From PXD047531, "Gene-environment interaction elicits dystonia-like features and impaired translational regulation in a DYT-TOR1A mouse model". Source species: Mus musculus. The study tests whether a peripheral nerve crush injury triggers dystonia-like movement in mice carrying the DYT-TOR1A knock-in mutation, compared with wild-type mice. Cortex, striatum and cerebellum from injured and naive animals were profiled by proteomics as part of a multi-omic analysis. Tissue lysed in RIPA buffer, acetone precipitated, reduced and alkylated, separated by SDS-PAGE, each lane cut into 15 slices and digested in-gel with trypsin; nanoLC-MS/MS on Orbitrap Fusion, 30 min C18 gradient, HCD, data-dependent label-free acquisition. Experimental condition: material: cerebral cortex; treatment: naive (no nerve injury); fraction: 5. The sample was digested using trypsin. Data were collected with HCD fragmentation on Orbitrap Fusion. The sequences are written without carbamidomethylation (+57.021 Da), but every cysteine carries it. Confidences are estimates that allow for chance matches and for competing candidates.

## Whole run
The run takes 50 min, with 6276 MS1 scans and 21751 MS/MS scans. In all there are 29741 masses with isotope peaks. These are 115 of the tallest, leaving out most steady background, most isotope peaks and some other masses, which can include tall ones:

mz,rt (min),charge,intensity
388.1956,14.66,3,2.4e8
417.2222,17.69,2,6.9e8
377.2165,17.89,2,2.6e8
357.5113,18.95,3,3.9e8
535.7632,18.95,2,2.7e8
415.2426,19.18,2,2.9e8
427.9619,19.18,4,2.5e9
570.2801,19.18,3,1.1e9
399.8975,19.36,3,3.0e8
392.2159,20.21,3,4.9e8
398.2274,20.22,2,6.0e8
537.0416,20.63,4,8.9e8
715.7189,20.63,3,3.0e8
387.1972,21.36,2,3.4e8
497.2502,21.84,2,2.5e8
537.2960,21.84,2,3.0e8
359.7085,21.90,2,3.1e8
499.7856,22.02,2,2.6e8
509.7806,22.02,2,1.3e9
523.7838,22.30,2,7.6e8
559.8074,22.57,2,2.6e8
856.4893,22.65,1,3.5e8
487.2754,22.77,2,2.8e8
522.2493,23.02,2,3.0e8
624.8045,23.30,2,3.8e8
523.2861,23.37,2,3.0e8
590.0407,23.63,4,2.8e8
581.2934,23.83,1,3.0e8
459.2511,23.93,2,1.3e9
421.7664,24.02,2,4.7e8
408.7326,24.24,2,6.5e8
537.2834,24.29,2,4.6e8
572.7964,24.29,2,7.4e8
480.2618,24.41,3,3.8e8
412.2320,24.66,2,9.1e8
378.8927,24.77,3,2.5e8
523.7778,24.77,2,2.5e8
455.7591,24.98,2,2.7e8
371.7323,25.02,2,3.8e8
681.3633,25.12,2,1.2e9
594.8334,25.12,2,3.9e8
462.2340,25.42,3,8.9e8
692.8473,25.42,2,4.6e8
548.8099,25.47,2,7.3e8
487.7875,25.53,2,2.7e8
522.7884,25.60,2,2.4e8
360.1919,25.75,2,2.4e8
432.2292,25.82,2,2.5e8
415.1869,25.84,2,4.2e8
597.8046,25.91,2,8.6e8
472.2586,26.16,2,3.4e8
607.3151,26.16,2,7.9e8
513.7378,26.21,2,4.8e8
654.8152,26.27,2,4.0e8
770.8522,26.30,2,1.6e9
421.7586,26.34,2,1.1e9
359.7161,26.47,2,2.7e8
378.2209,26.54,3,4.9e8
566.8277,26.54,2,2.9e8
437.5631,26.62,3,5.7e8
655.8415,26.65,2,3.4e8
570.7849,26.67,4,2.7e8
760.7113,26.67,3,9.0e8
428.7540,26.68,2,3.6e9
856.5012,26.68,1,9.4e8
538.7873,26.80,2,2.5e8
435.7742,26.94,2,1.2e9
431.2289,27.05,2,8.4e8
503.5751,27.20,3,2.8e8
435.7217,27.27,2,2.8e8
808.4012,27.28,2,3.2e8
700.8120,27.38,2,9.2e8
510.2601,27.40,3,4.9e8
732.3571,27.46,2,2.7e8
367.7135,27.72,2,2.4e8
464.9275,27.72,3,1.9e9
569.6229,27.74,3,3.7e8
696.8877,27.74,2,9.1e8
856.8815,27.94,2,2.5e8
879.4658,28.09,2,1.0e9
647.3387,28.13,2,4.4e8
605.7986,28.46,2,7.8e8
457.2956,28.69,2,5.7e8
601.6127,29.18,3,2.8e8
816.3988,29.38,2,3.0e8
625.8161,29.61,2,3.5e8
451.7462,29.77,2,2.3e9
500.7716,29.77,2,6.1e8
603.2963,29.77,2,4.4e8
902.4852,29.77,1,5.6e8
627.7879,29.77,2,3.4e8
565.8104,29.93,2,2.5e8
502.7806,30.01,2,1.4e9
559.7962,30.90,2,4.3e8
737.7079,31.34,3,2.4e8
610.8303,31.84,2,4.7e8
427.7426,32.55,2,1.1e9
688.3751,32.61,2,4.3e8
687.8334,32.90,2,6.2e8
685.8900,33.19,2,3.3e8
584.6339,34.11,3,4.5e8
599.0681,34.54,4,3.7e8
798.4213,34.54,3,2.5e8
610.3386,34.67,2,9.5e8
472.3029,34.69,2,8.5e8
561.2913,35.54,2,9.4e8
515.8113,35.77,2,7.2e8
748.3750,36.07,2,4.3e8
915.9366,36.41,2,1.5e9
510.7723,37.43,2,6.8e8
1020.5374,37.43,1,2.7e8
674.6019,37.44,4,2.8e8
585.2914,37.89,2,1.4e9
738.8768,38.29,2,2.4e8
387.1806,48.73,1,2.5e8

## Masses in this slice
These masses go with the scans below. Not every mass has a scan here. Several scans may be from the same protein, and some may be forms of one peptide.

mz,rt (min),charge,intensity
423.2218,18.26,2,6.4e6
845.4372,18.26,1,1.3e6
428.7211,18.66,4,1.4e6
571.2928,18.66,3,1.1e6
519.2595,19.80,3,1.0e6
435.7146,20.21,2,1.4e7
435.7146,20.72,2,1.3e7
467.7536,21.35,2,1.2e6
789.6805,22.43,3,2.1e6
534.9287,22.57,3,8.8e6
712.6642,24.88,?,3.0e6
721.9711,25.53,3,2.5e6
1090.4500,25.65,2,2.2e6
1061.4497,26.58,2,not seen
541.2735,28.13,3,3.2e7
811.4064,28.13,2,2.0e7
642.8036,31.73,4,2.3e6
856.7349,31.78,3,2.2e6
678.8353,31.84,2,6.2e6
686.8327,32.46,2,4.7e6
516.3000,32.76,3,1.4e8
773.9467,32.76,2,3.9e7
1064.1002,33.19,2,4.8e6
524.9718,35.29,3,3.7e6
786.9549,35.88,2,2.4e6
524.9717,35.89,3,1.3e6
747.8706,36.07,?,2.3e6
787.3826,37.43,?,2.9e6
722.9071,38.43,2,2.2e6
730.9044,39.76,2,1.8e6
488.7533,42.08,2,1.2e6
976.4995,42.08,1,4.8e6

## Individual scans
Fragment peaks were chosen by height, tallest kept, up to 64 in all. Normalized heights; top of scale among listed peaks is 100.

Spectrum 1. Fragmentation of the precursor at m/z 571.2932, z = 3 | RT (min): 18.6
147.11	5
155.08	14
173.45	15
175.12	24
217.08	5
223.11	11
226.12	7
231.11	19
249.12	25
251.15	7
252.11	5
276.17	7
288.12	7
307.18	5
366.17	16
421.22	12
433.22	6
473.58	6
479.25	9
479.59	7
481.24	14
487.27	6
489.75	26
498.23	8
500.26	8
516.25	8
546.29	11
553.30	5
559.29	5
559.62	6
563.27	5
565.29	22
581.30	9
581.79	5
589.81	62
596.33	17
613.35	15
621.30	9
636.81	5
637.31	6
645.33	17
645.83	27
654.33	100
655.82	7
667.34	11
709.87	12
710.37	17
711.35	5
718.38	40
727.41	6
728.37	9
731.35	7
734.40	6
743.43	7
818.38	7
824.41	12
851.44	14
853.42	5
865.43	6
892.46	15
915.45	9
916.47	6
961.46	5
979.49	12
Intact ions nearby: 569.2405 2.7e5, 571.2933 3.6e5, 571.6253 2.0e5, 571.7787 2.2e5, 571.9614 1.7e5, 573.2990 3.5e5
Fragment matches:
ion	m/z
y1	175.12
int. ES	217.08
a2	249.12
int. LH	251.15
int. HN	252.11
y5^2	307.18
y7^2	421.22
y8-NH3^2	481.24
y8^2	489.75
b4-H2O	516.25
y9^2	546.29
precursor-H2O^3	565.29
y10-NH3^2	581.30
y10^2	589.81
y5-NH3	596.33
y5	613.35
y11-H2O^2	645.33
y11-NH3^2	645.83
y11^2	654.33
y12-NH3^2	709.87
y6-NH3	710.37
y12^2	718.38
y6	727.41
y7-NH3	824.41
b7-H2O	853.42
y8-NH3	961.46
Suggested sequence: EFKESLHNNPANRR
Posterior probability: 0.99
Competing matches: none close
Protein: Voltage-dependent calcium channel gamma-3 subunit (Cacng3, Q9JJV5)

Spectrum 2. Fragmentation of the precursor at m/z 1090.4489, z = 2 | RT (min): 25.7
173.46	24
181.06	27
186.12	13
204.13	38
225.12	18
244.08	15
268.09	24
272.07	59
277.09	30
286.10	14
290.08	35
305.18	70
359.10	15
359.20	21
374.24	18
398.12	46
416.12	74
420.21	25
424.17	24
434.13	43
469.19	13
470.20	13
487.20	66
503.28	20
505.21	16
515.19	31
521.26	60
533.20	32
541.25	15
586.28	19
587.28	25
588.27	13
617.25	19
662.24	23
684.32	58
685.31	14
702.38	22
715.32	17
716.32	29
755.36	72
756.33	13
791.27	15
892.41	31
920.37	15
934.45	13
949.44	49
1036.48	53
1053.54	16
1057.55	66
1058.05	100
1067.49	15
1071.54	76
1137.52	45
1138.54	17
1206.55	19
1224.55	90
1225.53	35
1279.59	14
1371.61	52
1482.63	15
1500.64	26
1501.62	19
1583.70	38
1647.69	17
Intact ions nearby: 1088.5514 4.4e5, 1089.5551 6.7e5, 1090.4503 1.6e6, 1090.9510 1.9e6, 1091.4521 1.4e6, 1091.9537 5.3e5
Fragment matches:
ion	m/z
y2-H2O	186.12
y2	204.13
b2-H2O	272.07
b2	290.08
y3	305.18
b3-H2O	359.10
b4-H2O	416.12
y4	420.21
b4	434.13
a5	505.21
b5-H2O	515.19
y5	521.26
b5	533.20
b6-H2O	662.24
y6	684.32
y7	755.36
b7-H2O	791.27
y8	892.41
y9	949.44
y10	1036.48
y11	1137.52
y12-H2O	1206.55
y12	1224.55
y13	1371.61
y14-H2O	1482.63
y14	1500.64
y15-CH4SO	1583.70
y15	1647.69
Suggested sequence: (ac)-SCSGVM(ox)EFSTSGHAYTDTGK
Posterior probability: 0.90
Competing matches: none close
Protein: a variant or close relative of Non-selective voltage-gated ion channel VDAC3 (Vdac3, Q60931)

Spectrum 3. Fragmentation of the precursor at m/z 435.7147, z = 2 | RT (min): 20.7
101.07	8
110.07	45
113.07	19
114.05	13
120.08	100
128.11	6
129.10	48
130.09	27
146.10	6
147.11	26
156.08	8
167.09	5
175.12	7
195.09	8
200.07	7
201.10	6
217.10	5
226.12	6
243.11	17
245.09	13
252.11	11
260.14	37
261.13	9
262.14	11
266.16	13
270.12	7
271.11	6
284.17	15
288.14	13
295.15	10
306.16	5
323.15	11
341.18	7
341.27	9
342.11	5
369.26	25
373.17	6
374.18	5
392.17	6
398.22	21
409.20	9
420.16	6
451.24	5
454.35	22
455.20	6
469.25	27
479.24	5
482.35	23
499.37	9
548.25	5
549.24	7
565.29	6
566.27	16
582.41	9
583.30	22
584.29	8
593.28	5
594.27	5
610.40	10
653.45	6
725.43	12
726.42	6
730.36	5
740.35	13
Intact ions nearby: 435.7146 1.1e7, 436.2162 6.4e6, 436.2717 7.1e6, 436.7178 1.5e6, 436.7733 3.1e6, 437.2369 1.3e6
Fragment matches:
ion	m/z
immonium H	110.07
a1	113.07
immonium F	120.08
y1-H2O	129.10
y1-NH3	130.09
y1	147.11
int. GH-CO	167.09
int. GH	195.09
int. GGH	252.11
a2	260.14
y2-H2O	266.16
b2-H2O	270.12
b2-NH3	271.11
y2	284.17
b2	288.14
int. AGGH	323.15
a3	374.18
y4	398.22
b4-H2O	455.20
y5	469.25
y6-NH3	566.27
y6	583.30
y7	730.36
Suggested sequence: (+26)-NFNAGGHK
Posterior probability: 0.85
Competing matches: none close
Protein: Non-selective voltage-gated ion channel VDAC3 (Vdac3, Q60931)

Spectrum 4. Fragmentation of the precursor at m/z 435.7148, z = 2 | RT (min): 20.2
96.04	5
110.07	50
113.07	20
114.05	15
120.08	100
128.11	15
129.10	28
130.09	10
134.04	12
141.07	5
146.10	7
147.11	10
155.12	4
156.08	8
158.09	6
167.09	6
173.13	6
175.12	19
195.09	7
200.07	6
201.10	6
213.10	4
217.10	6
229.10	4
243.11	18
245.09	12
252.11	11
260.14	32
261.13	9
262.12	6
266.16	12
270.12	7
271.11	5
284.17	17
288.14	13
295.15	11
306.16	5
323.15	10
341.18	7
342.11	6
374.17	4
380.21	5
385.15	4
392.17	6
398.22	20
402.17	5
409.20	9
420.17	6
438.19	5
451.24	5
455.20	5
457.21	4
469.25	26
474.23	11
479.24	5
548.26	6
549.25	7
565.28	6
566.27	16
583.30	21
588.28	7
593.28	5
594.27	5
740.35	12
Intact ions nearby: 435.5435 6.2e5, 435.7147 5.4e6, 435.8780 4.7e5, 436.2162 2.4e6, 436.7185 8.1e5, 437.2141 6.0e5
Same precursor as scan 3. Recurring here: that scan's b2, y1, y2, y4, y5 and y6.
Fragment matches:
ion	m/z
immonium H	110.07
a1	113.07
immonium F	120.08
y1-H2O	129.10
y1-NH3	130.09
b1	141.07
y1	147.11
int. GH-CO	167.09
int. GH	195.09
int. GGH	252.11
a2	260.14
y2-H2O	266.16
b2-H2O	270.12
b2-NH3	271.11
y2	284.17
b2	288.14
y4-H2O	380.21
b3-NH3	385.15
y4	398.22
b3	402.17
b4-H2O	455.20
y5	469.25
y6-NH3	566.27
y6	583.30
Suggested sequence: (+26)-NFNAGGHK
Posterior probability: 0.80
Competing matches: none close
Protein: Non-selective voltage-gated ion channel VDAC3 (Vdac3, Q60931), if the peptide is right

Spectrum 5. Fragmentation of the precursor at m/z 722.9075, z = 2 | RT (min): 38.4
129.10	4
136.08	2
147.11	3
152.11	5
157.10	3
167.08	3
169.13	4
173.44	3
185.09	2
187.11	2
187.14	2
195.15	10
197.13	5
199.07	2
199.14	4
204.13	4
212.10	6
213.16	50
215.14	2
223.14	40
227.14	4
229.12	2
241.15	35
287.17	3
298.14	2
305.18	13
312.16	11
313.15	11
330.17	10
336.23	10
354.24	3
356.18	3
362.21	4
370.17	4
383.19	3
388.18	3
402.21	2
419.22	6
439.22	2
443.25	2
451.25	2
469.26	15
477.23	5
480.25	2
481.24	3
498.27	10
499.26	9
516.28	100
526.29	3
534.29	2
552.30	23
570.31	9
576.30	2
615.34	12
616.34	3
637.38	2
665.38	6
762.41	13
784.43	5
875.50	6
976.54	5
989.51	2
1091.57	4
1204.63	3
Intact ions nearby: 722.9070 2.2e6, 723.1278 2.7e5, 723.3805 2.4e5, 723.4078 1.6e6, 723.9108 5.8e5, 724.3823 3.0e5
Fragment matches:
ion	m/z
y1-H2O	129.10
y1	147.11
int. VP-CO	169.13
y2-NH3	187.11
int. TL-CO	187.14
int. VP	197.13
y2	204.13
int. PN	212.10
a2	213.16
int. TL	215.14
b2-H2O	223.14
b2	241.15
y3-H2O	287.17
y3	305.18
int. TLD-H2O	312.16
int. PNT	313.15
int. TLD	330.17
b3-H2O	336.23
b3	354.24
int. TIF	362.21
int. PNTG	370.17
y4	419.22
int. LDTI	443.25
b4-H2O	451.25
b4	469.26
int. DTIF	477.23
y5-H2O	498.27
y5-NH3	499.26
y5	516.28
b5-H2O	552.30
b5	570.31
y6	615.34
b6-H2O	665.38
y7	762.41
y8	875.50
y9	976.54
y10	1091.57
Suggested sequence: (+26)-LTLDTIFVPNTGK
Posterior probability: 0.90
Competing matches: none close
Protein: Non-selective voltage-gated ion channel VDAC3 (Vdac3, Q60931)

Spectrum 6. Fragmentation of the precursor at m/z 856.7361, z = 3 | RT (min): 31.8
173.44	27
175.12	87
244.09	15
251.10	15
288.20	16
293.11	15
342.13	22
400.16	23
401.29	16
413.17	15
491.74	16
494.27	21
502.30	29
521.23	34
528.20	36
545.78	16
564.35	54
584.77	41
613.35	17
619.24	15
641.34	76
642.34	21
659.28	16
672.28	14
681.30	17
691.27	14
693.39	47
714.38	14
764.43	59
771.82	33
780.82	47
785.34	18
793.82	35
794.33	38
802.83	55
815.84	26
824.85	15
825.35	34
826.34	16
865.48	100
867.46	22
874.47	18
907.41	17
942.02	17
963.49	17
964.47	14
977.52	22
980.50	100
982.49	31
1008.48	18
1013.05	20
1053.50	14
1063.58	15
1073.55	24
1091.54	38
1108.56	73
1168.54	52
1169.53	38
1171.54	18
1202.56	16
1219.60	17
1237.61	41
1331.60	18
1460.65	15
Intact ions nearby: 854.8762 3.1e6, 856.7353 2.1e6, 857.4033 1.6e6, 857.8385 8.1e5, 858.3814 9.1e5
Fragment matches:
ion	m/z
y1	175.12
int. QD	244.09
y2	288.20
int. YE	293.11
int. PED	342.13
int. DHF	400.16
y3	401.29
int. PEDA	413.17
b8^2	491.74
b4	494.27
y9-H2O^2	545.78
y4	564.35
b10^2	584.77
a5	613.35
b5	641.34
y5	693.39
y6	764.43
y7	865.48
y8-NH3	963.49
b8-H2O	964.47
y8	980.50
b9	1053.50
y9-NH3	1091.54
y9	1108.56
b10	1168.54
y10-H2O	1219.60
y10	1237.61
b11	1331.60
b12	1460.65
Suggested sequence: KIDHFPEDADYEQDTAEYLLR
Posterior probability: 0.99
Competing matches: none close
Protein: Voltage-dependent calcium channel gamma-3 subunit (Cacng3, Q9JJV5)

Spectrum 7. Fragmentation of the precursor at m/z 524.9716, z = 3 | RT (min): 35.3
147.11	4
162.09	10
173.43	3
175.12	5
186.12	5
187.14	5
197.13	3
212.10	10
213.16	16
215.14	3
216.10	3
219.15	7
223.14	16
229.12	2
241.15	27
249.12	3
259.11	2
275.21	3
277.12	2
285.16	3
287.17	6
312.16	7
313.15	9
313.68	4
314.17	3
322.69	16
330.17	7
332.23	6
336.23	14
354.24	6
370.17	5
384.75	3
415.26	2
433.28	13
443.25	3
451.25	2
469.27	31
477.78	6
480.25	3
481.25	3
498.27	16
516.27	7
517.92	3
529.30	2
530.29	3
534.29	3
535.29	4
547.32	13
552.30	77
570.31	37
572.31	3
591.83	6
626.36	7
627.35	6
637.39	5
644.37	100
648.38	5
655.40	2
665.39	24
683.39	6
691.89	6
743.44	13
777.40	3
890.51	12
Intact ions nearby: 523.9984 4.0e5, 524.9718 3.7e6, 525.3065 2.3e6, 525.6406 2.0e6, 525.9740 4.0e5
Relative to scan 5, the neutral mass is about 128.09 Da heavier. Shared peaks include that scan's b2, b3, b4, b5 and y1. Moved by the same mass: that scan's y2 to 332.23 (y3 here), y3 to 433.28 (y4 here), y4 to 547.32 (y5 here), y5 to 644.37 (y6 here), y6 to 743.44 (y7 here).
Fragment matches:
ion	m/z
y1	147.11
int. GK	186.12
int. TL-CO	187.14
int. VP	197.13
int. PN	212.10
a2	213.16
int. TL	215.14
int. NT	216.10
b2-H2O	223.14
int. LD	229.12
b2	241.15
y2	275.21
int. TGK	287.17
int. TLD-H2O	312.16
int. PNT	313.15
y6-H2O^2	313.68
y6^2	322.69
int. TLD	330.17
y3	332.23
b3-H2O	336.23
b3	354.24
int. PNTG	370.17
y4-H2O	415.26
y4	433.28
int. LDTI	443.25
b4-H2O	451.25
b4	469.27
int. PNTGK	498.27
y5-NH3	530.29
y5	547.32
b5-H2O	552.30
b5	570.31
y6-H2O	626.36
y6-NH3	627.35
y6	644.37
a6	655.40
b6-H2O	665.39
b6	683.39
y7	743.44
y8	890.51
Suggested sequence: (+26)-LTLDTIFVPNTGKK
Posterior probability: 0.90
Competing matches: none close
Protein: Non-selective voltage-gated ion channel VDAC3 (Vdac3, Q60931)

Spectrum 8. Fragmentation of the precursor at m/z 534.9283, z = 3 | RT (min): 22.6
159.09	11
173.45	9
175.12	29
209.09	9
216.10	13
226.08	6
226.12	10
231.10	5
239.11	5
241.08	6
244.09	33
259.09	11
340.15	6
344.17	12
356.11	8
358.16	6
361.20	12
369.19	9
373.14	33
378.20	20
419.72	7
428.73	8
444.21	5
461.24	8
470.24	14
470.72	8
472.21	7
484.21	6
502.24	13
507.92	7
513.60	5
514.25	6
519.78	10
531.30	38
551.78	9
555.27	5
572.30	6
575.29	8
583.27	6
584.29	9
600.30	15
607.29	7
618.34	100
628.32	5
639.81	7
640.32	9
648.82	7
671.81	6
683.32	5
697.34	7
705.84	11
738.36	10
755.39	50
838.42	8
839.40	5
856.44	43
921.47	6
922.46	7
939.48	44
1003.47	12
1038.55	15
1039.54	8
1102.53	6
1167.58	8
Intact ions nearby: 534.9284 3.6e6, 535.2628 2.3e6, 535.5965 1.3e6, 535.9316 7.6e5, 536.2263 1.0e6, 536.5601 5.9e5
Fragment matches:
ion	m/z
immonium W	159.09
y1	175.12
int. NE-CO	216.10
int. NE-H2O	226.08
b2-NH3	226.12
int. EE-CO	231.10
int. TH	239.11
int. EE-H2O	241.08
int. NE	244.09
int. EE	259.09
y2-NH3	344.17
y2	361.20
y6-H2O^2	369.19
int. NEE	373.14
y6^2	378.20
y7-H2O^2	419.72
y7^2	428.73
y8-CH4SO^2	470.24
int. NEEV	472.21
b4-NH3	484.21
y8^2	502.24
precursor-CH4SO^3	513.60
y4	531.30
y9^2	551.78
b5-NH3	583.27
b5	600.30
y10-H2O^2	607.29
y5	618.34
y11-H2O^2	671.81
y6-NH3	738.36
y6	755.39
y7-H2O	838.42
y7-NH3	839.40
y7	856.44
y8-CH4SO	939.48
y8	1003.47
y9-CH4SO	1038.55
y9	1102.53
y10-CH4SO	1167.58
Suggested sequence: KNEEVM(ox)THSGLWR
Posterior probability: 0.99
Competing matches: none close
Protein: Voltage-dependent calcium channel gamma-3 subunit (Cacng3, Q9JJV5) (or a close relative)

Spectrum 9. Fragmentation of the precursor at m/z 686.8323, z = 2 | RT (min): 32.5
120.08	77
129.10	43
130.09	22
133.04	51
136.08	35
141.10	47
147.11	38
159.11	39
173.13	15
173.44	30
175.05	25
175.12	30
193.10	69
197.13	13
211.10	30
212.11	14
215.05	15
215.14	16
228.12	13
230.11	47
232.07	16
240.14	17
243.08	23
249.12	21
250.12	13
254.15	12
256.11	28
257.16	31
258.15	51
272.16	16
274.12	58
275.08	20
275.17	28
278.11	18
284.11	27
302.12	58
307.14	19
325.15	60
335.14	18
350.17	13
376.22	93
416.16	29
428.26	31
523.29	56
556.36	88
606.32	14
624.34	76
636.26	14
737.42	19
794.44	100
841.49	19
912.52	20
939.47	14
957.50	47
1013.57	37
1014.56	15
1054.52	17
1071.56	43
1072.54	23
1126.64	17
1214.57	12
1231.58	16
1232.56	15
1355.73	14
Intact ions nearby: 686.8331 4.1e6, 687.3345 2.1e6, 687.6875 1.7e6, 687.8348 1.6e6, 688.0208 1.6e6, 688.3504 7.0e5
Fragment matches:
ion	m/z
immonium F	120.08
y1-H2O	129.10
y1-NH3	130.09
immonium C(cam)	133.04
immonium Y	136.08
y1	147.11
int. LT-H2O	197.13
int. TQ-H2O	212.11
int. LT	215.14
int. TQ	230.11
int. TF	249.12
int. NY-CO	250.12
int. GLT-H2O	254.15
y2-H2O	257.16
y2-NH3	258.15
int. GLT	272.16
a2	274.12
int. CN	275.08
y2	275.17
int. NY	278.11
b2-H2O	284.11
b2	302.12
int. NYG	335.14
int. TFT	350.17
y3	376.22
b3	416.16
y4	523.29
y5-H2O	606.32
y5	624.34
y6	737.42
y7	794.44
y8	957.50
y9-NH3	1054.52
y9	1071.56
y10-NH3	1214.57
y10	1231.58
Suggested sequence: (ac)-VCNYGLTFTQK
Posterior probability: 0.85
Competing matches: none close
Protein: Non-selective voltage-gated ion channel VDAC3 (Vdac3, Q60931)

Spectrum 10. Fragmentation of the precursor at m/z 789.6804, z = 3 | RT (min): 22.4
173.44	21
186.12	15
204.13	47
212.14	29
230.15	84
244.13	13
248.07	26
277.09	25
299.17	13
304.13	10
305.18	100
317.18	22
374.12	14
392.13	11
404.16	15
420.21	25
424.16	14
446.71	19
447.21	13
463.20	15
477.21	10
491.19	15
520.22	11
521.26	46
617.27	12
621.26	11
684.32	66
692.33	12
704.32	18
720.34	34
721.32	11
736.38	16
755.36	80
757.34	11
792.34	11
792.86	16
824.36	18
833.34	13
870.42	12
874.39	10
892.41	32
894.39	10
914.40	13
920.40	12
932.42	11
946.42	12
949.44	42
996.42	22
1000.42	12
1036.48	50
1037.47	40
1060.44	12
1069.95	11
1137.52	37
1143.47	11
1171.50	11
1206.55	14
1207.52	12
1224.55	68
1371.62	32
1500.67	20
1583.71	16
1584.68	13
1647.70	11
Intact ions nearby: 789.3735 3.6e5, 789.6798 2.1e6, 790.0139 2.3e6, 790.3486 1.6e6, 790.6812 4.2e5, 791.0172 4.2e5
Relative to scan 2, the neutral mass is about 187.14 Da heavier. Shared peaks include that scan's y8, y9, y10, y11, y12, y13, y14 and y15. Moved by the same mass: that scan's b2 to 477.21 (b4 here), b4 to 621.26 (b6 here), b5 to 720.34 (b7 here).
Fragment matches:
ion	m/z
y2-H2O	186.12
y2	204.13
b2-H2O	212.14
b2	230.15
int. SGV	244.13
int. SC	248.07
int. M(ox)E	277.09
b3-H2O	299.17
int. GVM(ox)	304.13
y3	305.18
b3	317.18
int. SCSG	392.13
int. CSGV	404.16
y4	420.21
y8^2	446.71
int. KSCS	463.20
b4	477.21
y5	521.26
b6	621.26
y6	684.32
b7	720.34
y7	755.36
y15^2	824.36
y8	892.41
y9-NH3	932.42
y9	949.44
b9	996.42
y10	1036.48
y20-H2O^2	1060.44
y11	1137.52
b10	1143.47
y12-H2O	1206.55
y12-NH3	1207.52
y12	1224.55
y13	1371.62
y14	1500.67
y15	1647.70
Suggested sequence: TKSCSGVM(ox)EFSTSGHAYTDTGK
Posterior probability: 0.99
Competing matches: none close
Protein: a variant or close relative of Non-selective voltage-gated ion channel VDAC3 (Vdac3, Q60931)

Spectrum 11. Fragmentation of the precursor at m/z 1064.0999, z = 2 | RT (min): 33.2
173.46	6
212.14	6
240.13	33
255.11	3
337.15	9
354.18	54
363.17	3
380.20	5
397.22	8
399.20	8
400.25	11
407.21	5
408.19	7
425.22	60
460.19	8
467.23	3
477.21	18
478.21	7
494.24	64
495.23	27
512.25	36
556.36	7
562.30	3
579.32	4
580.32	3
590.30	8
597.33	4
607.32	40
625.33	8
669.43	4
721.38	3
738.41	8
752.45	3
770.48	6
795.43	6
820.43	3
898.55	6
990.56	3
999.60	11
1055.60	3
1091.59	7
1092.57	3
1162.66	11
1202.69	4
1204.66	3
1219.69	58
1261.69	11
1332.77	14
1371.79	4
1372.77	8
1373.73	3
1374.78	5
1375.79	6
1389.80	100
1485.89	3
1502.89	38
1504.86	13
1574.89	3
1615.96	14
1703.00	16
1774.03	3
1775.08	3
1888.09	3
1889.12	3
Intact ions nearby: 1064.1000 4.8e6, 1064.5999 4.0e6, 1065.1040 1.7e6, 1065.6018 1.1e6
Fragment matches:
ion	m/z
a2	212.14
b2	240.13
b3-NH3	337.15
b3	354.18
a4	397.22
y4	400.25
b4-H2O	407.21
b4-NH3	408.19
b4	425.22
b5-H2O	494.24
b5	512.25
y5	556.36
b6-H2O	607.32
b6	625.33
y6	669.43
b7-NH3	721.38
b7	738.41
y7	770.48
b8	795.43
y8	898.55
y9	999.60
precursor-NH3^2	1055.60
y10	1162.66
y11	1219.69
y12	1332.77
y13-H2O	1371.79
y13-NH3	1372.77
y13	1389.80
y14	1502.89
y15	1615.96
y16	1703.00
y17	1774.03
y18	1888.09
Suggested sequence: (+26)-VNNASLIGLGYTQTLRPGVK
Posterior probability: 0.90
Competing matches: none close
Protein: Non-selective voltage-gated ion channel VDAC3 (Vdac3, Q60931)

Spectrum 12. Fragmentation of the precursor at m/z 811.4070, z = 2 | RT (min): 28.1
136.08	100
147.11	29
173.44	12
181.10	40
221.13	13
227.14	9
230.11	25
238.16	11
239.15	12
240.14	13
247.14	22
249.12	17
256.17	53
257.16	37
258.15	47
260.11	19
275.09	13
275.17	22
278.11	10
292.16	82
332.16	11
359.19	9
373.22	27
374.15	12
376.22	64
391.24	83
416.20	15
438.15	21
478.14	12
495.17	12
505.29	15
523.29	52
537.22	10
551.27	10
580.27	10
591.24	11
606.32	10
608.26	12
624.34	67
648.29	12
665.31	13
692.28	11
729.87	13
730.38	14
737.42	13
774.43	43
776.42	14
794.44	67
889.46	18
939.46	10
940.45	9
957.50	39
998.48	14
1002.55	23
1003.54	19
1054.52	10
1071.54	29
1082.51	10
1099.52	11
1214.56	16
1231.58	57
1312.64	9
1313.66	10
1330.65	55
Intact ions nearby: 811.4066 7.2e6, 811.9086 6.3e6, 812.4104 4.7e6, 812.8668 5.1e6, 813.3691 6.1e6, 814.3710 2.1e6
Against scan 9, the neutral mass is about 249.15 Da heavier. Shared peaks include that scan's y3, y4, y5, y6, y7, y8, y9 and y10. Moved by the same mass: scan 9's b2 to 551.27 (b4 here), b3 to 665.31 (b5 here).
Fragment matches:
ion	m/z
immonium Y	136.08
y1	147.11
int. TF-CO	221.13
int. TQ	230.11
int. TF	249.12
y2-H2O	257.16
y2-NH3	258.15
int. VC	260.11
y2	275.17
int. NY	278.11
b2	292.16
y3-NH3	359.19
b3-H2O	373.22
int. VCN	374.15
y3	376.22
b3	391.24
int. CNY	438.15
y4	523.29
b4	551.27
y5-H2O	606.32
y5	624.34
b5	665.31
y12^2	729.87
y12^2 isotope	730.38
y6	737.42
y7-H2O	776.42
y7	794.44
y8	957.50
b8	998.48
y9-NH3	1054.52
y9	1071.54
b9-NH3	1082.51
b9	1099.52
y10-NH3	1214.56
y10	1231.58
y11-H2O	1312.64
y11	1330.65
Suggested sequence: YKVCNYGLTFTQK
Posterior probability: 0.99
Competing matches: none close
Protein: Non-selective voltage-gated ion channel VDAC3 (Vdac3, Q60931)

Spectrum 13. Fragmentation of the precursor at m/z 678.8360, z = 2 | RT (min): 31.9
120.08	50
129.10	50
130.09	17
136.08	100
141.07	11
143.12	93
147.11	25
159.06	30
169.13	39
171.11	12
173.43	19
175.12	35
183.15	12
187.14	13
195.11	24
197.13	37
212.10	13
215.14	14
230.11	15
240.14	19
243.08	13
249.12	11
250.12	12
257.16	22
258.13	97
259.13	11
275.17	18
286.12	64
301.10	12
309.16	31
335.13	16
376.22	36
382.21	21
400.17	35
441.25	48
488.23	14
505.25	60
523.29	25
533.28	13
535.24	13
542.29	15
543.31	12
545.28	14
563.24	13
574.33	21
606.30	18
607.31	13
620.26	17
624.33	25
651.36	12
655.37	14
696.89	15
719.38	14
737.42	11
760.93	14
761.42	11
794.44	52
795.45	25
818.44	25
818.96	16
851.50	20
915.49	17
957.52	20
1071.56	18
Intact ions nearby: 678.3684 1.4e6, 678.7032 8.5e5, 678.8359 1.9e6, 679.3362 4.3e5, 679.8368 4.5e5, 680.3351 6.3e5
Against scan 9, this peptide measures about 15.99 Da lighter. The peaks in common include scan 9's y2, y3, y4, y5, y6, y7, y8 and y9. Moved by the same mass: scan 9's b2 to 286.12, b3 to 400.17.
Fragment matches:
ion	m/z
immonium F	120.08
y1-H2O	129.10
y1-NH3	130.09
immonium Y	136.08
y1	147.11
y2-H2O	257.16
a2	258.13
y2	275.17
b2	286.12
int. NYG	335.13
y3	376.22
b3	400.17
y4	523.29
b4	563.24
y5-NH3	607.31
b5	620.26
y5	624.33
y6	737.42
y7	794.44
y8	957.52
y9	1071.56
Suggested sequence: (+26)-VCNYGLTFTQK
Posterior probability: 0.90
Competing matches: none close
Protein: Non-selective voltage-gated ion channel VDAC3 (Vdac3, Q60931)

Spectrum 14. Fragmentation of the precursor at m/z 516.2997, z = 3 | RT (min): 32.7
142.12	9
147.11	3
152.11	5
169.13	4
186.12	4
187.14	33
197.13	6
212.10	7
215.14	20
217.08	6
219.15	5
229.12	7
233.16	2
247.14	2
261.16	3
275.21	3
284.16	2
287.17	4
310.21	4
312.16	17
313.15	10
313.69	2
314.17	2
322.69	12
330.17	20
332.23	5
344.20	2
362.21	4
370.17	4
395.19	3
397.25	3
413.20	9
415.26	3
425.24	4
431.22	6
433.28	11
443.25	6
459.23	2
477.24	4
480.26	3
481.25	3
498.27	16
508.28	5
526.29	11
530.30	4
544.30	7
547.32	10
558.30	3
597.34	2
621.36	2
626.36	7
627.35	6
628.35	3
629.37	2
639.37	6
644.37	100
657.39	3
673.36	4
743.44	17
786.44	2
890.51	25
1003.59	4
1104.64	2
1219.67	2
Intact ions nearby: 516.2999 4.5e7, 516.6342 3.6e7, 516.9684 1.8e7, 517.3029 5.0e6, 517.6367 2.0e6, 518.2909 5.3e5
Compared with scan 7, this peptide measures about 26.02 Da lighter. Recurring here: that scan's y2, y3, y4, y5, y6, y6^2, y7 and y8. Shifted by that mass: that scan's b2 to 215.14, b4 to 443.25, b5 to 544.30, b6 to 657.39.
Fragment matches:
ion	m/z
y1	147.11
int. GK	186.12
a2	187.14
b2-H2O	197.13
int. PN	212.10
b2	215.14
int. DT	217.08
int. FV-CO	219.15
int. LD	229.12
int. IF-CO	233.16
int. FV	247.14
int. IF	261.16
y2	275.21
int. TGK	287.17
b3-H2O	310.21
int. TLD-H2O	312.16
int. PNT	313.15
y6-H2O^2	313.69
y6^2	322.69
int. TLD	330.17
y3	332.23
int. FVP	344.20
int. TIF	362.21
int. PNTG	370.17
b4-H2O	425.24
int. TLDT	431.22
y4	433.28
b4	443.25
int. DTIF	477.24
int. PNTGK	498.27
b5-H2O	526.29
y5-NH3	530.30
b5	544.30
y5	547.32
y6-H2O	626.36
y6-NH3	627.35
b6-H2O	639.37
y6	644.37
b6	657.39
y7	743.44
b7-H2O	786.44
y8	890.51
y9	1003.59
y10	1104.64
y11	1219.67
Suggested sequence: LTLDTIFVPNTGKK
Posterior probability: 0.99
Competing matches: none close
Protein: Non-selective voltage-gated ion channel VDAC3 (Vdac3, Q60931)

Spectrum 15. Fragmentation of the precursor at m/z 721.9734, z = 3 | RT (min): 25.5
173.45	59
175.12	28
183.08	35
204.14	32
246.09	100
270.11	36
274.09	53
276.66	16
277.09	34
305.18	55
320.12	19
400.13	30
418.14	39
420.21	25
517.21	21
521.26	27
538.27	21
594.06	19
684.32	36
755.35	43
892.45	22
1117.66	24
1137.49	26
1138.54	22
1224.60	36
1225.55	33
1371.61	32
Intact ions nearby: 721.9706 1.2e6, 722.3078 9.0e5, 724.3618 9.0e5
Relative to scan 2, this peptide measures about 15.98 Da lighter. Shared peaks include scan 2's y2, y3, y4, y5, y6, y7 and y13. Shifted by that mass: scan 2's b4 to 418.14, b5 to 517.21.
Fragment matches:
ion	m/z
y2	204.14
a2	246.09
b2	274.09
int. M(ox)E	277.09
y3	305.18
b4-H2O	400.13
b4	418.14
y4	420.21
b5	517.21
y5	521.26
y6	684.32
y7	755.35
y13	1371.61
Suggested sequence: (+26)-SCSGVM(ox)EFSTSGHAYTDTGK
Posterior probability: 0.85
Competing matches: none close
Protein: a variant or close relative of Non-selective voltage-gated ion channel VDAC3 (Vdac3, Q60931)

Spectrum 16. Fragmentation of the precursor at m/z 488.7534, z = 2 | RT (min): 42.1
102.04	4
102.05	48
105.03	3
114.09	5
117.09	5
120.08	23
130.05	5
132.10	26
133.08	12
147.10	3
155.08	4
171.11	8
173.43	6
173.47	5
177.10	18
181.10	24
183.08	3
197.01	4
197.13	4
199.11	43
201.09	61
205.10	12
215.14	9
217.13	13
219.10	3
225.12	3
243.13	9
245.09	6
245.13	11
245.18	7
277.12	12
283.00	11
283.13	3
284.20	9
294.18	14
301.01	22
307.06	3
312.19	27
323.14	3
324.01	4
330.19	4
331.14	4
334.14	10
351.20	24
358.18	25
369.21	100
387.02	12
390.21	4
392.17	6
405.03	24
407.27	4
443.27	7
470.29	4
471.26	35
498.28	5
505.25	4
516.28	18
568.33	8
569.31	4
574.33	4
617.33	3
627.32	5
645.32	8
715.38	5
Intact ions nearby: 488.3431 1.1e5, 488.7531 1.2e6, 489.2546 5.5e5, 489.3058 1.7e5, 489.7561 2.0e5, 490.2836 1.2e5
Fragment matches:
ion	m/z
immonium E	102.05
a1	114.09
immonium F	120.08
a2	171.11
int. GF-CO	177.10
b2-H2O	181.10
b2	199.11
y2-H2O	201.09
int. GF	205.10
int. EL-CO	215.14
y2	219.10
int. EL-H2O	225.12
int. EL	243.13
int. FE	277.12
a3	284.20
b3-H2O	294.18
b3	312.19
int. GFE	334.14
b4-H2O	351.20
b4	369.21
b5-H2O	498.28
b5	516.28
a6	617.33
b6-H2O	627.32
b6	645.32
Suggested sequence: (ac)-VGLGFELEA
Posterior probability: 0.90
Competing matches: none close
Protein: Non-selective voltage-gated ion channel VDAC3 (Vdac3, Q60931)

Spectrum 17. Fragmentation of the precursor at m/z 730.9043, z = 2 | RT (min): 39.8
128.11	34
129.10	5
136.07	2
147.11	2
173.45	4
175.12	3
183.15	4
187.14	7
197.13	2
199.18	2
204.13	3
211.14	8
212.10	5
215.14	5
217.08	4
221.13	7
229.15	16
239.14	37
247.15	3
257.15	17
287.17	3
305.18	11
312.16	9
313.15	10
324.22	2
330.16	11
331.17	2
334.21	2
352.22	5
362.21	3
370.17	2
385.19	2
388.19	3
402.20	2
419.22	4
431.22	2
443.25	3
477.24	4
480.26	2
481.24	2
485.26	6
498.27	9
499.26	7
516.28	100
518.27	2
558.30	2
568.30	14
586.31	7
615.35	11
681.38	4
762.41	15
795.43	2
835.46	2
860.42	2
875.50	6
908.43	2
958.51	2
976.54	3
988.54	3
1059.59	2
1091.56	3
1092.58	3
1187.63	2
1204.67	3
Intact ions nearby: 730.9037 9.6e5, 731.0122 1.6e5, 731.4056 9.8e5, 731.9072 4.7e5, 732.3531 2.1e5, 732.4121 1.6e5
Relative to scan 5, this peptide measures about 15.99 Da heavier. Shared peaks include scan 5's y3, y4, y5, y6, y7, y8, y9 and y10. Shifted by that mass: that scan's b2 to 257.15, b4 to 485.26, b5 to 586.31.
Fragment matches:
ion	m/z
a1	128.11
y1-H2O	129.10
y1	147.11
int. TL-CO	187.14
int. VP	197.13
y2	204.13
int. PN	212.10
int. TL	215.14
int. DT	217.08
a2	229.15
b2-H2O	239.14
int. FV	247.15
b2	257.15
y3-H2O	287.17
y3	305.18
int. TLD-H2O	312.16
int. PNT	313.15
int. TLD	330.16
b3-H2O	352.22
int. TIF	362.21
int. PNTG	370.17
y4-NH3	402.20
y4	419.22
int. LDTI	443.25
int. DTIF	477.24
y9-NH3^2	480.26
b4	485.26
y5-H2O	498.27
y5-NH3	499.26
y5	516.28
b5-H2O	568.30
b5	586.31
y6	615.35
b6-H2O	681.38
y7	762.41
y8	875.50
y9	976.54
y10	1091.56
y11-NH3	1187.63
y11	1204.67
Suggested sequence: (ac)-LTLDTIFVPNTGK
Posterior probability: 0.90
Competing matches: none close
Protein: Non-selective voltage-gated ion channel VDAC3 (Vdac3, Q60931)

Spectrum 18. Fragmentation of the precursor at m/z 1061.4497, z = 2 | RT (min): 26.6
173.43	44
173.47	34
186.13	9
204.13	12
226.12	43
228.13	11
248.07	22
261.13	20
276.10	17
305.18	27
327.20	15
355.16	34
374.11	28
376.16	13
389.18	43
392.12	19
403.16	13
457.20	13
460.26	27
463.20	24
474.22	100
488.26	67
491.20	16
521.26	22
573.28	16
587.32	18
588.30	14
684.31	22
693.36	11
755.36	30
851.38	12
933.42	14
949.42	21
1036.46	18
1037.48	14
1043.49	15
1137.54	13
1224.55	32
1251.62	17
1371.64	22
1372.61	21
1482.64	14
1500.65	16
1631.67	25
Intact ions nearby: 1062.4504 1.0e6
Against scan 15, this peptide measures about 42.01 Da lighter. The peaks in common include scan 15's y2, y3, y5, y7 and y13.
Fragment matches:
ion	m/z
y2-H2O	186.13
y2	204.13
b2	248.07
y3	305.18
b4-H2O	374.11
b4	392.12
b5	491.20
y5	521.26
y7	755.36
y9	949.42
y10	1036.46
y12	1224.55
y13	1371.64
y14-H2O	1482.64
y14	1500.65
y15	1631.67
Suggested sequence: SCSGVMEFSTSGHAYTDTGK
Posterior probability: 0.99
Competing matches: none close
Protein: a variant or close relative of Non-selective voltage-gated ion channel VDAC3 (Vdac3, Q60931)

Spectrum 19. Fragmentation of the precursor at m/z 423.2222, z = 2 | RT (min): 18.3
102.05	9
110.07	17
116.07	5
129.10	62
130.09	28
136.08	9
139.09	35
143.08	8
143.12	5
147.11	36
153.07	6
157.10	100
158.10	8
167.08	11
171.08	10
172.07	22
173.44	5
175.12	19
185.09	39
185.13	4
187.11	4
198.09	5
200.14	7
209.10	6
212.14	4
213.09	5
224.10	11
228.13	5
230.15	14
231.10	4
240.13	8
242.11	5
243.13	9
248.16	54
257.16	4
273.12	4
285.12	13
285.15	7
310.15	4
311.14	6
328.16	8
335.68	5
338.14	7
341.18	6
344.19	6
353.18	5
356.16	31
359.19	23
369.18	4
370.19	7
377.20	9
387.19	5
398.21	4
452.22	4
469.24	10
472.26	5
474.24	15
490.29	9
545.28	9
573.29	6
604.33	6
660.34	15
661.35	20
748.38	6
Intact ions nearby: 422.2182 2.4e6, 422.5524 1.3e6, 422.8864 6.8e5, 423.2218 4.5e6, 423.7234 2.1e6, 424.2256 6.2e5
Fragment matches:
ion	m/z
immonium E	102.05
y1-H2O	129.10
y1-NH3	130.09
y1	147.11
a2	157.10
b2-H2O	167.08
int. GN	172.07
b2	185.09
int. NL-CO	200.14
int. ET-H2O	213.09
b3-H2O	224.10
int. NL	228.13
y2-H2O	230.15
int. ET	231.10
b3	242.11
int. LE	243.13
y2	248.16
int. GNL	285.15
a4	328.16
b4-H2O	338.14
b4	356.16
y3-H2O	359.19
y3	377.20
b5-NH3	452.22
b5	469.24
y4	490.29
y5	604.33
y6	661.35
y7	748.38
Suggested sequence: (+26)-ASGNLETK
Posterior probability: 0.90
Competing matches: none close
Protein: Non-selective voltage-gated ion channel VDAC3 (Vdac3, Q60931) (or a close relative)

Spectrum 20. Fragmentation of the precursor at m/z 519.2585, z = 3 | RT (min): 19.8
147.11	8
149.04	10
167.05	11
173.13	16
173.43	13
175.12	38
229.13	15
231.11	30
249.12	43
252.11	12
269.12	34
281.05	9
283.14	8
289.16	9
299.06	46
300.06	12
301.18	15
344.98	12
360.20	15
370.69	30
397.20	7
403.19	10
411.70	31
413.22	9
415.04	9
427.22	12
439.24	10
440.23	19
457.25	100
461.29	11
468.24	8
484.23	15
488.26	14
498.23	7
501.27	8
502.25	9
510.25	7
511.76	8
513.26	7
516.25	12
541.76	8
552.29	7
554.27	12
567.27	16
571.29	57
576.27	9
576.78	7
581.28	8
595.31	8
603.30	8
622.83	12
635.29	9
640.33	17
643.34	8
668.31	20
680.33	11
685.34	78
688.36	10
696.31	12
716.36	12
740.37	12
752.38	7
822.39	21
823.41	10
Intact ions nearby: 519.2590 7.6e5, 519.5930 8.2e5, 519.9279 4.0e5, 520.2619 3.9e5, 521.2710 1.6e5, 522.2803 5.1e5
Against scan 1, this peptide measures about 156.10 Da lighter. Shared peaks include scan 1's y1. Shifted by that mass, divided by the ion's charge: that scan's y5 to 457.25 (y4 here), y5^2 to 229.13 (y4^2 here), y6 to 571.29 (y5 here), y8^2 to 411.70 (y7^2 here), y9^2 to 468.24 (y8^2 here).
Fragment matches:
ion	m/z
y1	175.12
y4^2	229.13
a2	249.12
int. HN	252.11
int. NPA	283.14
y2	289.16
y3	360.20
y7-NH3^2	403.19
y7^2	411.70
b7-H2O^2	427.22
y4-NH3	440.23
y4	457.25
y8^2	468.24
b8-H2O^2	484.23
y9^2	511.76
precursor-H2O^3	513.26
b4-H2O	516.25
y5-NH3	554.27
y10-H2O^2	567.27
y5	571.29
y11^2	640.33
y6-NH3	668.31
y6	685.34
b6-H2O	716.36
y7	822.39
Suggested sequence: EFKESLHNNPANR
Posterior probability: 0.99
Competing matches: none close
Protein: Voltage-dependent calcium channel gamma-3 subunit (Cacng3, Q9JJV5)

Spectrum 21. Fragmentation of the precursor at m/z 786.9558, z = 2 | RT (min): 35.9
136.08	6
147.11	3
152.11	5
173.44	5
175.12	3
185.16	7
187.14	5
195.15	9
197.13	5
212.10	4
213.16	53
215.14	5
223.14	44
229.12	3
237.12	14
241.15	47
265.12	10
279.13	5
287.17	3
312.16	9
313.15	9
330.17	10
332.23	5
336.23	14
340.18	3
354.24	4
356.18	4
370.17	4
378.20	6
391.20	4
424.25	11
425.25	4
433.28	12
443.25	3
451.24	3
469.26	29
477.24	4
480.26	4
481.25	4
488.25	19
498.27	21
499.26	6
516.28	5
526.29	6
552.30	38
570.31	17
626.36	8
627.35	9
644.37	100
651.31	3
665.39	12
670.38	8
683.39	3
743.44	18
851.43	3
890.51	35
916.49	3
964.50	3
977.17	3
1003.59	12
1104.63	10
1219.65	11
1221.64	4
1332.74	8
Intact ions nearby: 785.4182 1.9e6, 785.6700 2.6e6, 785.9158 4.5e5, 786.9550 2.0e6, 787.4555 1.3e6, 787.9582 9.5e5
Same neutral mass as scan 7, in a different charge state. Recurring here: scan 7's b5, b6, y1, y3, y4, y6, y7 and y8.
Fragment matches:
ion	m/z
y1	147.11
int. TL-CO	187.14
int. VP	197.13
int. PN	212.10
a2	213.16
int. TL	215.14
b2-H2O	223.14
int. LD	229.12
b2	241.15
int. TGK	287.17
int. TLD-H2O	312.16
int. PNT	313.15
int. TLD	330.17
y3	332.23
b3-H2O	336.23
b3	354.24
int. PNTG	370.17
y4	433.28
int. LDTI	443.25
b4	469.26
int. PNTGK	498.27
b5-H2O	552.30
b5	570.31
y6-H2O	626.36
y6-NH3	627.35
y6	644.37
b6-H2O	665.39
b6	683.39
y7	743.44
y8	890.51
y9	1003.59
y10	1104.63
y11	1219.65
y12	1332.74
Suggested sequence: (+26)-LTLDTIFVPNTGKK
Posterior probability: 0.90
Competing matches: none close
Protein: Non-selective voltage-gated ion channel VDAC3 (Vdac3, Q60931)

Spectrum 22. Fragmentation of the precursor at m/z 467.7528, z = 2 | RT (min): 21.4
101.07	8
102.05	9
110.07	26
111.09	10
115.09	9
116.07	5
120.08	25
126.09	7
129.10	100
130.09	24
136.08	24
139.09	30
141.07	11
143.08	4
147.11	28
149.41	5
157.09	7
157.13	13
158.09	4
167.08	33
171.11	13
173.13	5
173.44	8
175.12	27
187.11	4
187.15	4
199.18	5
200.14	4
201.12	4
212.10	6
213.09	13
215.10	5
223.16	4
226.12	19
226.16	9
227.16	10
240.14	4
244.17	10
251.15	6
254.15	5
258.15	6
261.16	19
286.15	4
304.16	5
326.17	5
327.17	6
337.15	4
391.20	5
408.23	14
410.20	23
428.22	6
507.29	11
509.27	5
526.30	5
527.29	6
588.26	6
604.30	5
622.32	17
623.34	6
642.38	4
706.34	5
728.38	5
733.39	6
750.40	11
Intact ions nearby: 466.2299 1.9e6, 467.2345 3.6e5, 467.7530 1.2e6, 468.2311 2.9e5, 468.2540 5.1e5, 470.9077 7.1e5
Fragment matches:
ion	m/z
immonium F	120.08
y1-H2O	129.10
y1-NH3	130.09
y1	147.11
a2	157.09
b2-H2O	167.08
y4^2	254.15
y2	261.16
y3-NH3	391.20
y3	408.23
b4-H2O	410.20
b4	428.22
y4	507.29
b5-H2O	509.27
b5	527.29
y5-H2O	604.30
y5	622.32
y6-NH3	733.39
Suggested sequence: (ac)-AAKDVFNK
Posterior probability: 0.70
Competing matches: AAK(ac)DVFNK, 0.15
Same sequence; the site is what is uncertain.
Protein: Non-selective voltage-gated ion channel VDAC3 (Vdac3, Q60931)

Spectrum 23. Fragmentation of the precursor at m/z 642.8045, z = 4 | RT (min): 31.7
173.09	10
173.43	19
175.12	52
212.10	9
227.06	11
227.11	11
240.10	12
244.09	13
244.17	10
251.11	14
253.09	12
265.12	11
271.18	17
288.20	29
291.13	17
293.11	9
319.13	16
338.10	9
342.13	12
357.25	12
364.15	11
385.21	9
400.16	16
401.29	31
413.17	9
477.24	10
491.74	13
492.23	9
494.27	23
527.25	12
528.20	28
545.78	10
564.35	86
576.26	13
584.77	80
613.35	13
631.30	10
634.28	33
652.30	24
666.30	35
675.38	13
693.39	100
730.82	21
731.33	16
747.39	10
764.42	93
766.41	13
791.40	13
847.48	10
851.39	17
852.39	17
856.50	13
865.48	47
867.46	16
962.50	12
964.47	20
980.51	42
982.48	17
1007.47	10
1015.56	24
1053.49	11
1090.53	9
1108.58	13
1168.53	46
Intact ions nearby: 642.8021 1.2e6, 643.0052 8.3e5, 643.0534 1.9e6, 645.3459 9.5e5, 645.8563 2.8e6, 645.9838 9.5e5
The same neutral mass as scan 6, in a different charge state and at about the same time. Recurring here: that scan's y2, y3, y4, y5, y6, y7, y8 and y9.
Fragment matches:
ion	m/z
int. TA	173.09
y1	175.12
int. QD	244.09
int. DH	253.09
int. YE-CO	265.12
y2-NH3	271.18
y2	288.20
int. YE	293.11
int. PED	342.13
int. AEY	364.15
int. DHF	400.16
y3	401.29
int. PEDA	413.17
b4-NH3	477.24
b8^2	491.74
b4	494.27
b9^2	527.25
y9-H2O^2	545.78
y4	564.35
b10-NH3^2	576.26
b10^2	584.77
b11^2	666.30
y5-H2O	675.38
y5	693.39
b12^2	730.82
y6-NH3	747.39
y6	764.42
y7-H2O	847.48
y14^2	851.39
y7	865.48
y8-H2O	962.50
b8-H2O	964.47
y8	980.51
b8	982.48
b9	1053.49
y9	1108.58
b10	1168.53
Suggested sequence: KIDHFPEDADYEQDTAEYLLR
Posterior probability: 0.99
Competing matches: none close
Protein: Voltage-dependent calcium channel gamma-3 subunit (Cacng3, Q9JJV5)

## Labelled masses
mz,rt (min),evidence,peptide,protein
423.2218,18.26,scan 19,(+26)-ASGNLETK,Vdac3 (or a close relative)
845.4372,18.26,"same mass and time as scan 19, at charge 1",(+26)-ASGNLETK,Vdac3 (or a close relative)
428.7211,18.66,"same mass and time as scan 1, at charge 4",EFKESLHNNPANRR,Cacng3
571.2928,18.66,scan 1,EFKESLHNNPANRR,Cacng3
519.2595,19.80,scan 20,EFKESLHNNPANR,Cacng3
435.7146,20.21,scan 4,(+26)-NFNAGGHK (uncertain),"Vdac3, if the peptide is right"
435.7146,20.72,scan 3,(+26)-NFNAGGHK,Vdac3
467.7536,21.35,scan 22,(ac)-AAKDVFNK (site uncertain),Vdac3
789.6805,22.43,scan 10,TKSCSGVM(ox)EFSTSGHAYTDTGK,a variant or close relative of Vdac3
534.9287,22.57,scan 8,KNEEVM(ox)THSGLWR,Cacng3 (or a close relative)
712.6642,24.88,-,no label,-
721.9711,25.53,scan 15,(+26)-SCSGVM(ox)EFSTSGHAYTDTGK,a variant or close relative of Vdac3
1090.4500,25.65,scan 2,(ac)-SCSGVM(ox)EFSTSGHAYTDTGK,a variant or close relative of Vdac3
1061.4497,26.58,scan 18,SCSGVMEFSTSGHAYTDTGK,a variant or close relative of Vdac3
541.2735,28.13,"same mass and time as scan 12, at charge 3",YKVCNYGLTFTQK,Vdac3
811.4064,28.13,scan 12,YKVCNYGLTFTQK,Vdac3
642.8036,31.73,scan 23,KIDHFPEDADYEQDTAEYLLR,Cacng3
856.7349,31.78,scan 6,KIDHFPEDADYEQDTAEYLLR,Cacng3
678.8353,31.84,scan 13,(+26)-VCNYGLTFTQK,Vdac3
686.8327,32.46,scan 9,(ac)-VCNYGLTFTQK,Vdac3
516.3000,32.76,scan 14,LTLDTIFVPNTGKK,Vdac3
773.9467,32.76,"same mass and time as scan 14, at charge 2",LTLDTIFVPNTGKK,Vdac3
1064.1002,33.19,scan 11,(+26)-VNNASLIGLGYTQTLRPGVK,Vdac3
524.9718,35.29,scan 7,(+26)-LTLDTIFVPNTGKK,Vdac3
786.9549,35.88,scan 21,(+26)-LTLDTIFVPNTGKK,Vdac3
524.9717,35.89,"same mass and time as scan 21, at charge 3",(+26)-LTLDTIFVPNTGKK,Vdac3
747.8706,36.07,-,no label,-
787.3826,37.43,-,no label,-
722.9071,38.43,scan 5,(+26)-LTLDTIFVPNTGK,Vdac3
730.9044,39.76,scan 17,(ac)-LTLDTIFVPNTGK,Vdac3
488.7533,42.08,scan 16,(ac)-VGLGFELEA,Vdac3
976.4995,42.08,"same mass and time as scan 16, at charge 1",(ac)-VGLGFELEA,Vdac3

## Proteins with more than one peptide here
- Scans 1, 6, 8, 20 and 23: 4 peptides of Voltage-dependent calcium channel gamma-3 subunit (Cacng3, Q9JJV5). These scans cover residues 53-65, 79-99 and 298-311 of its 315 residues. 1 of the peptides could also come from a close relative.
- Scans 2, 3, 5, 7, 9, 10, 11, 12, 13, 14, 15, 16, 17, 18, 19, 21 and 22: 11 peptides of Non-selective voltage-gated ion channel VDAC3 (Vdac3, Q60931) or of its close relatives. Scan 4 may belong here too.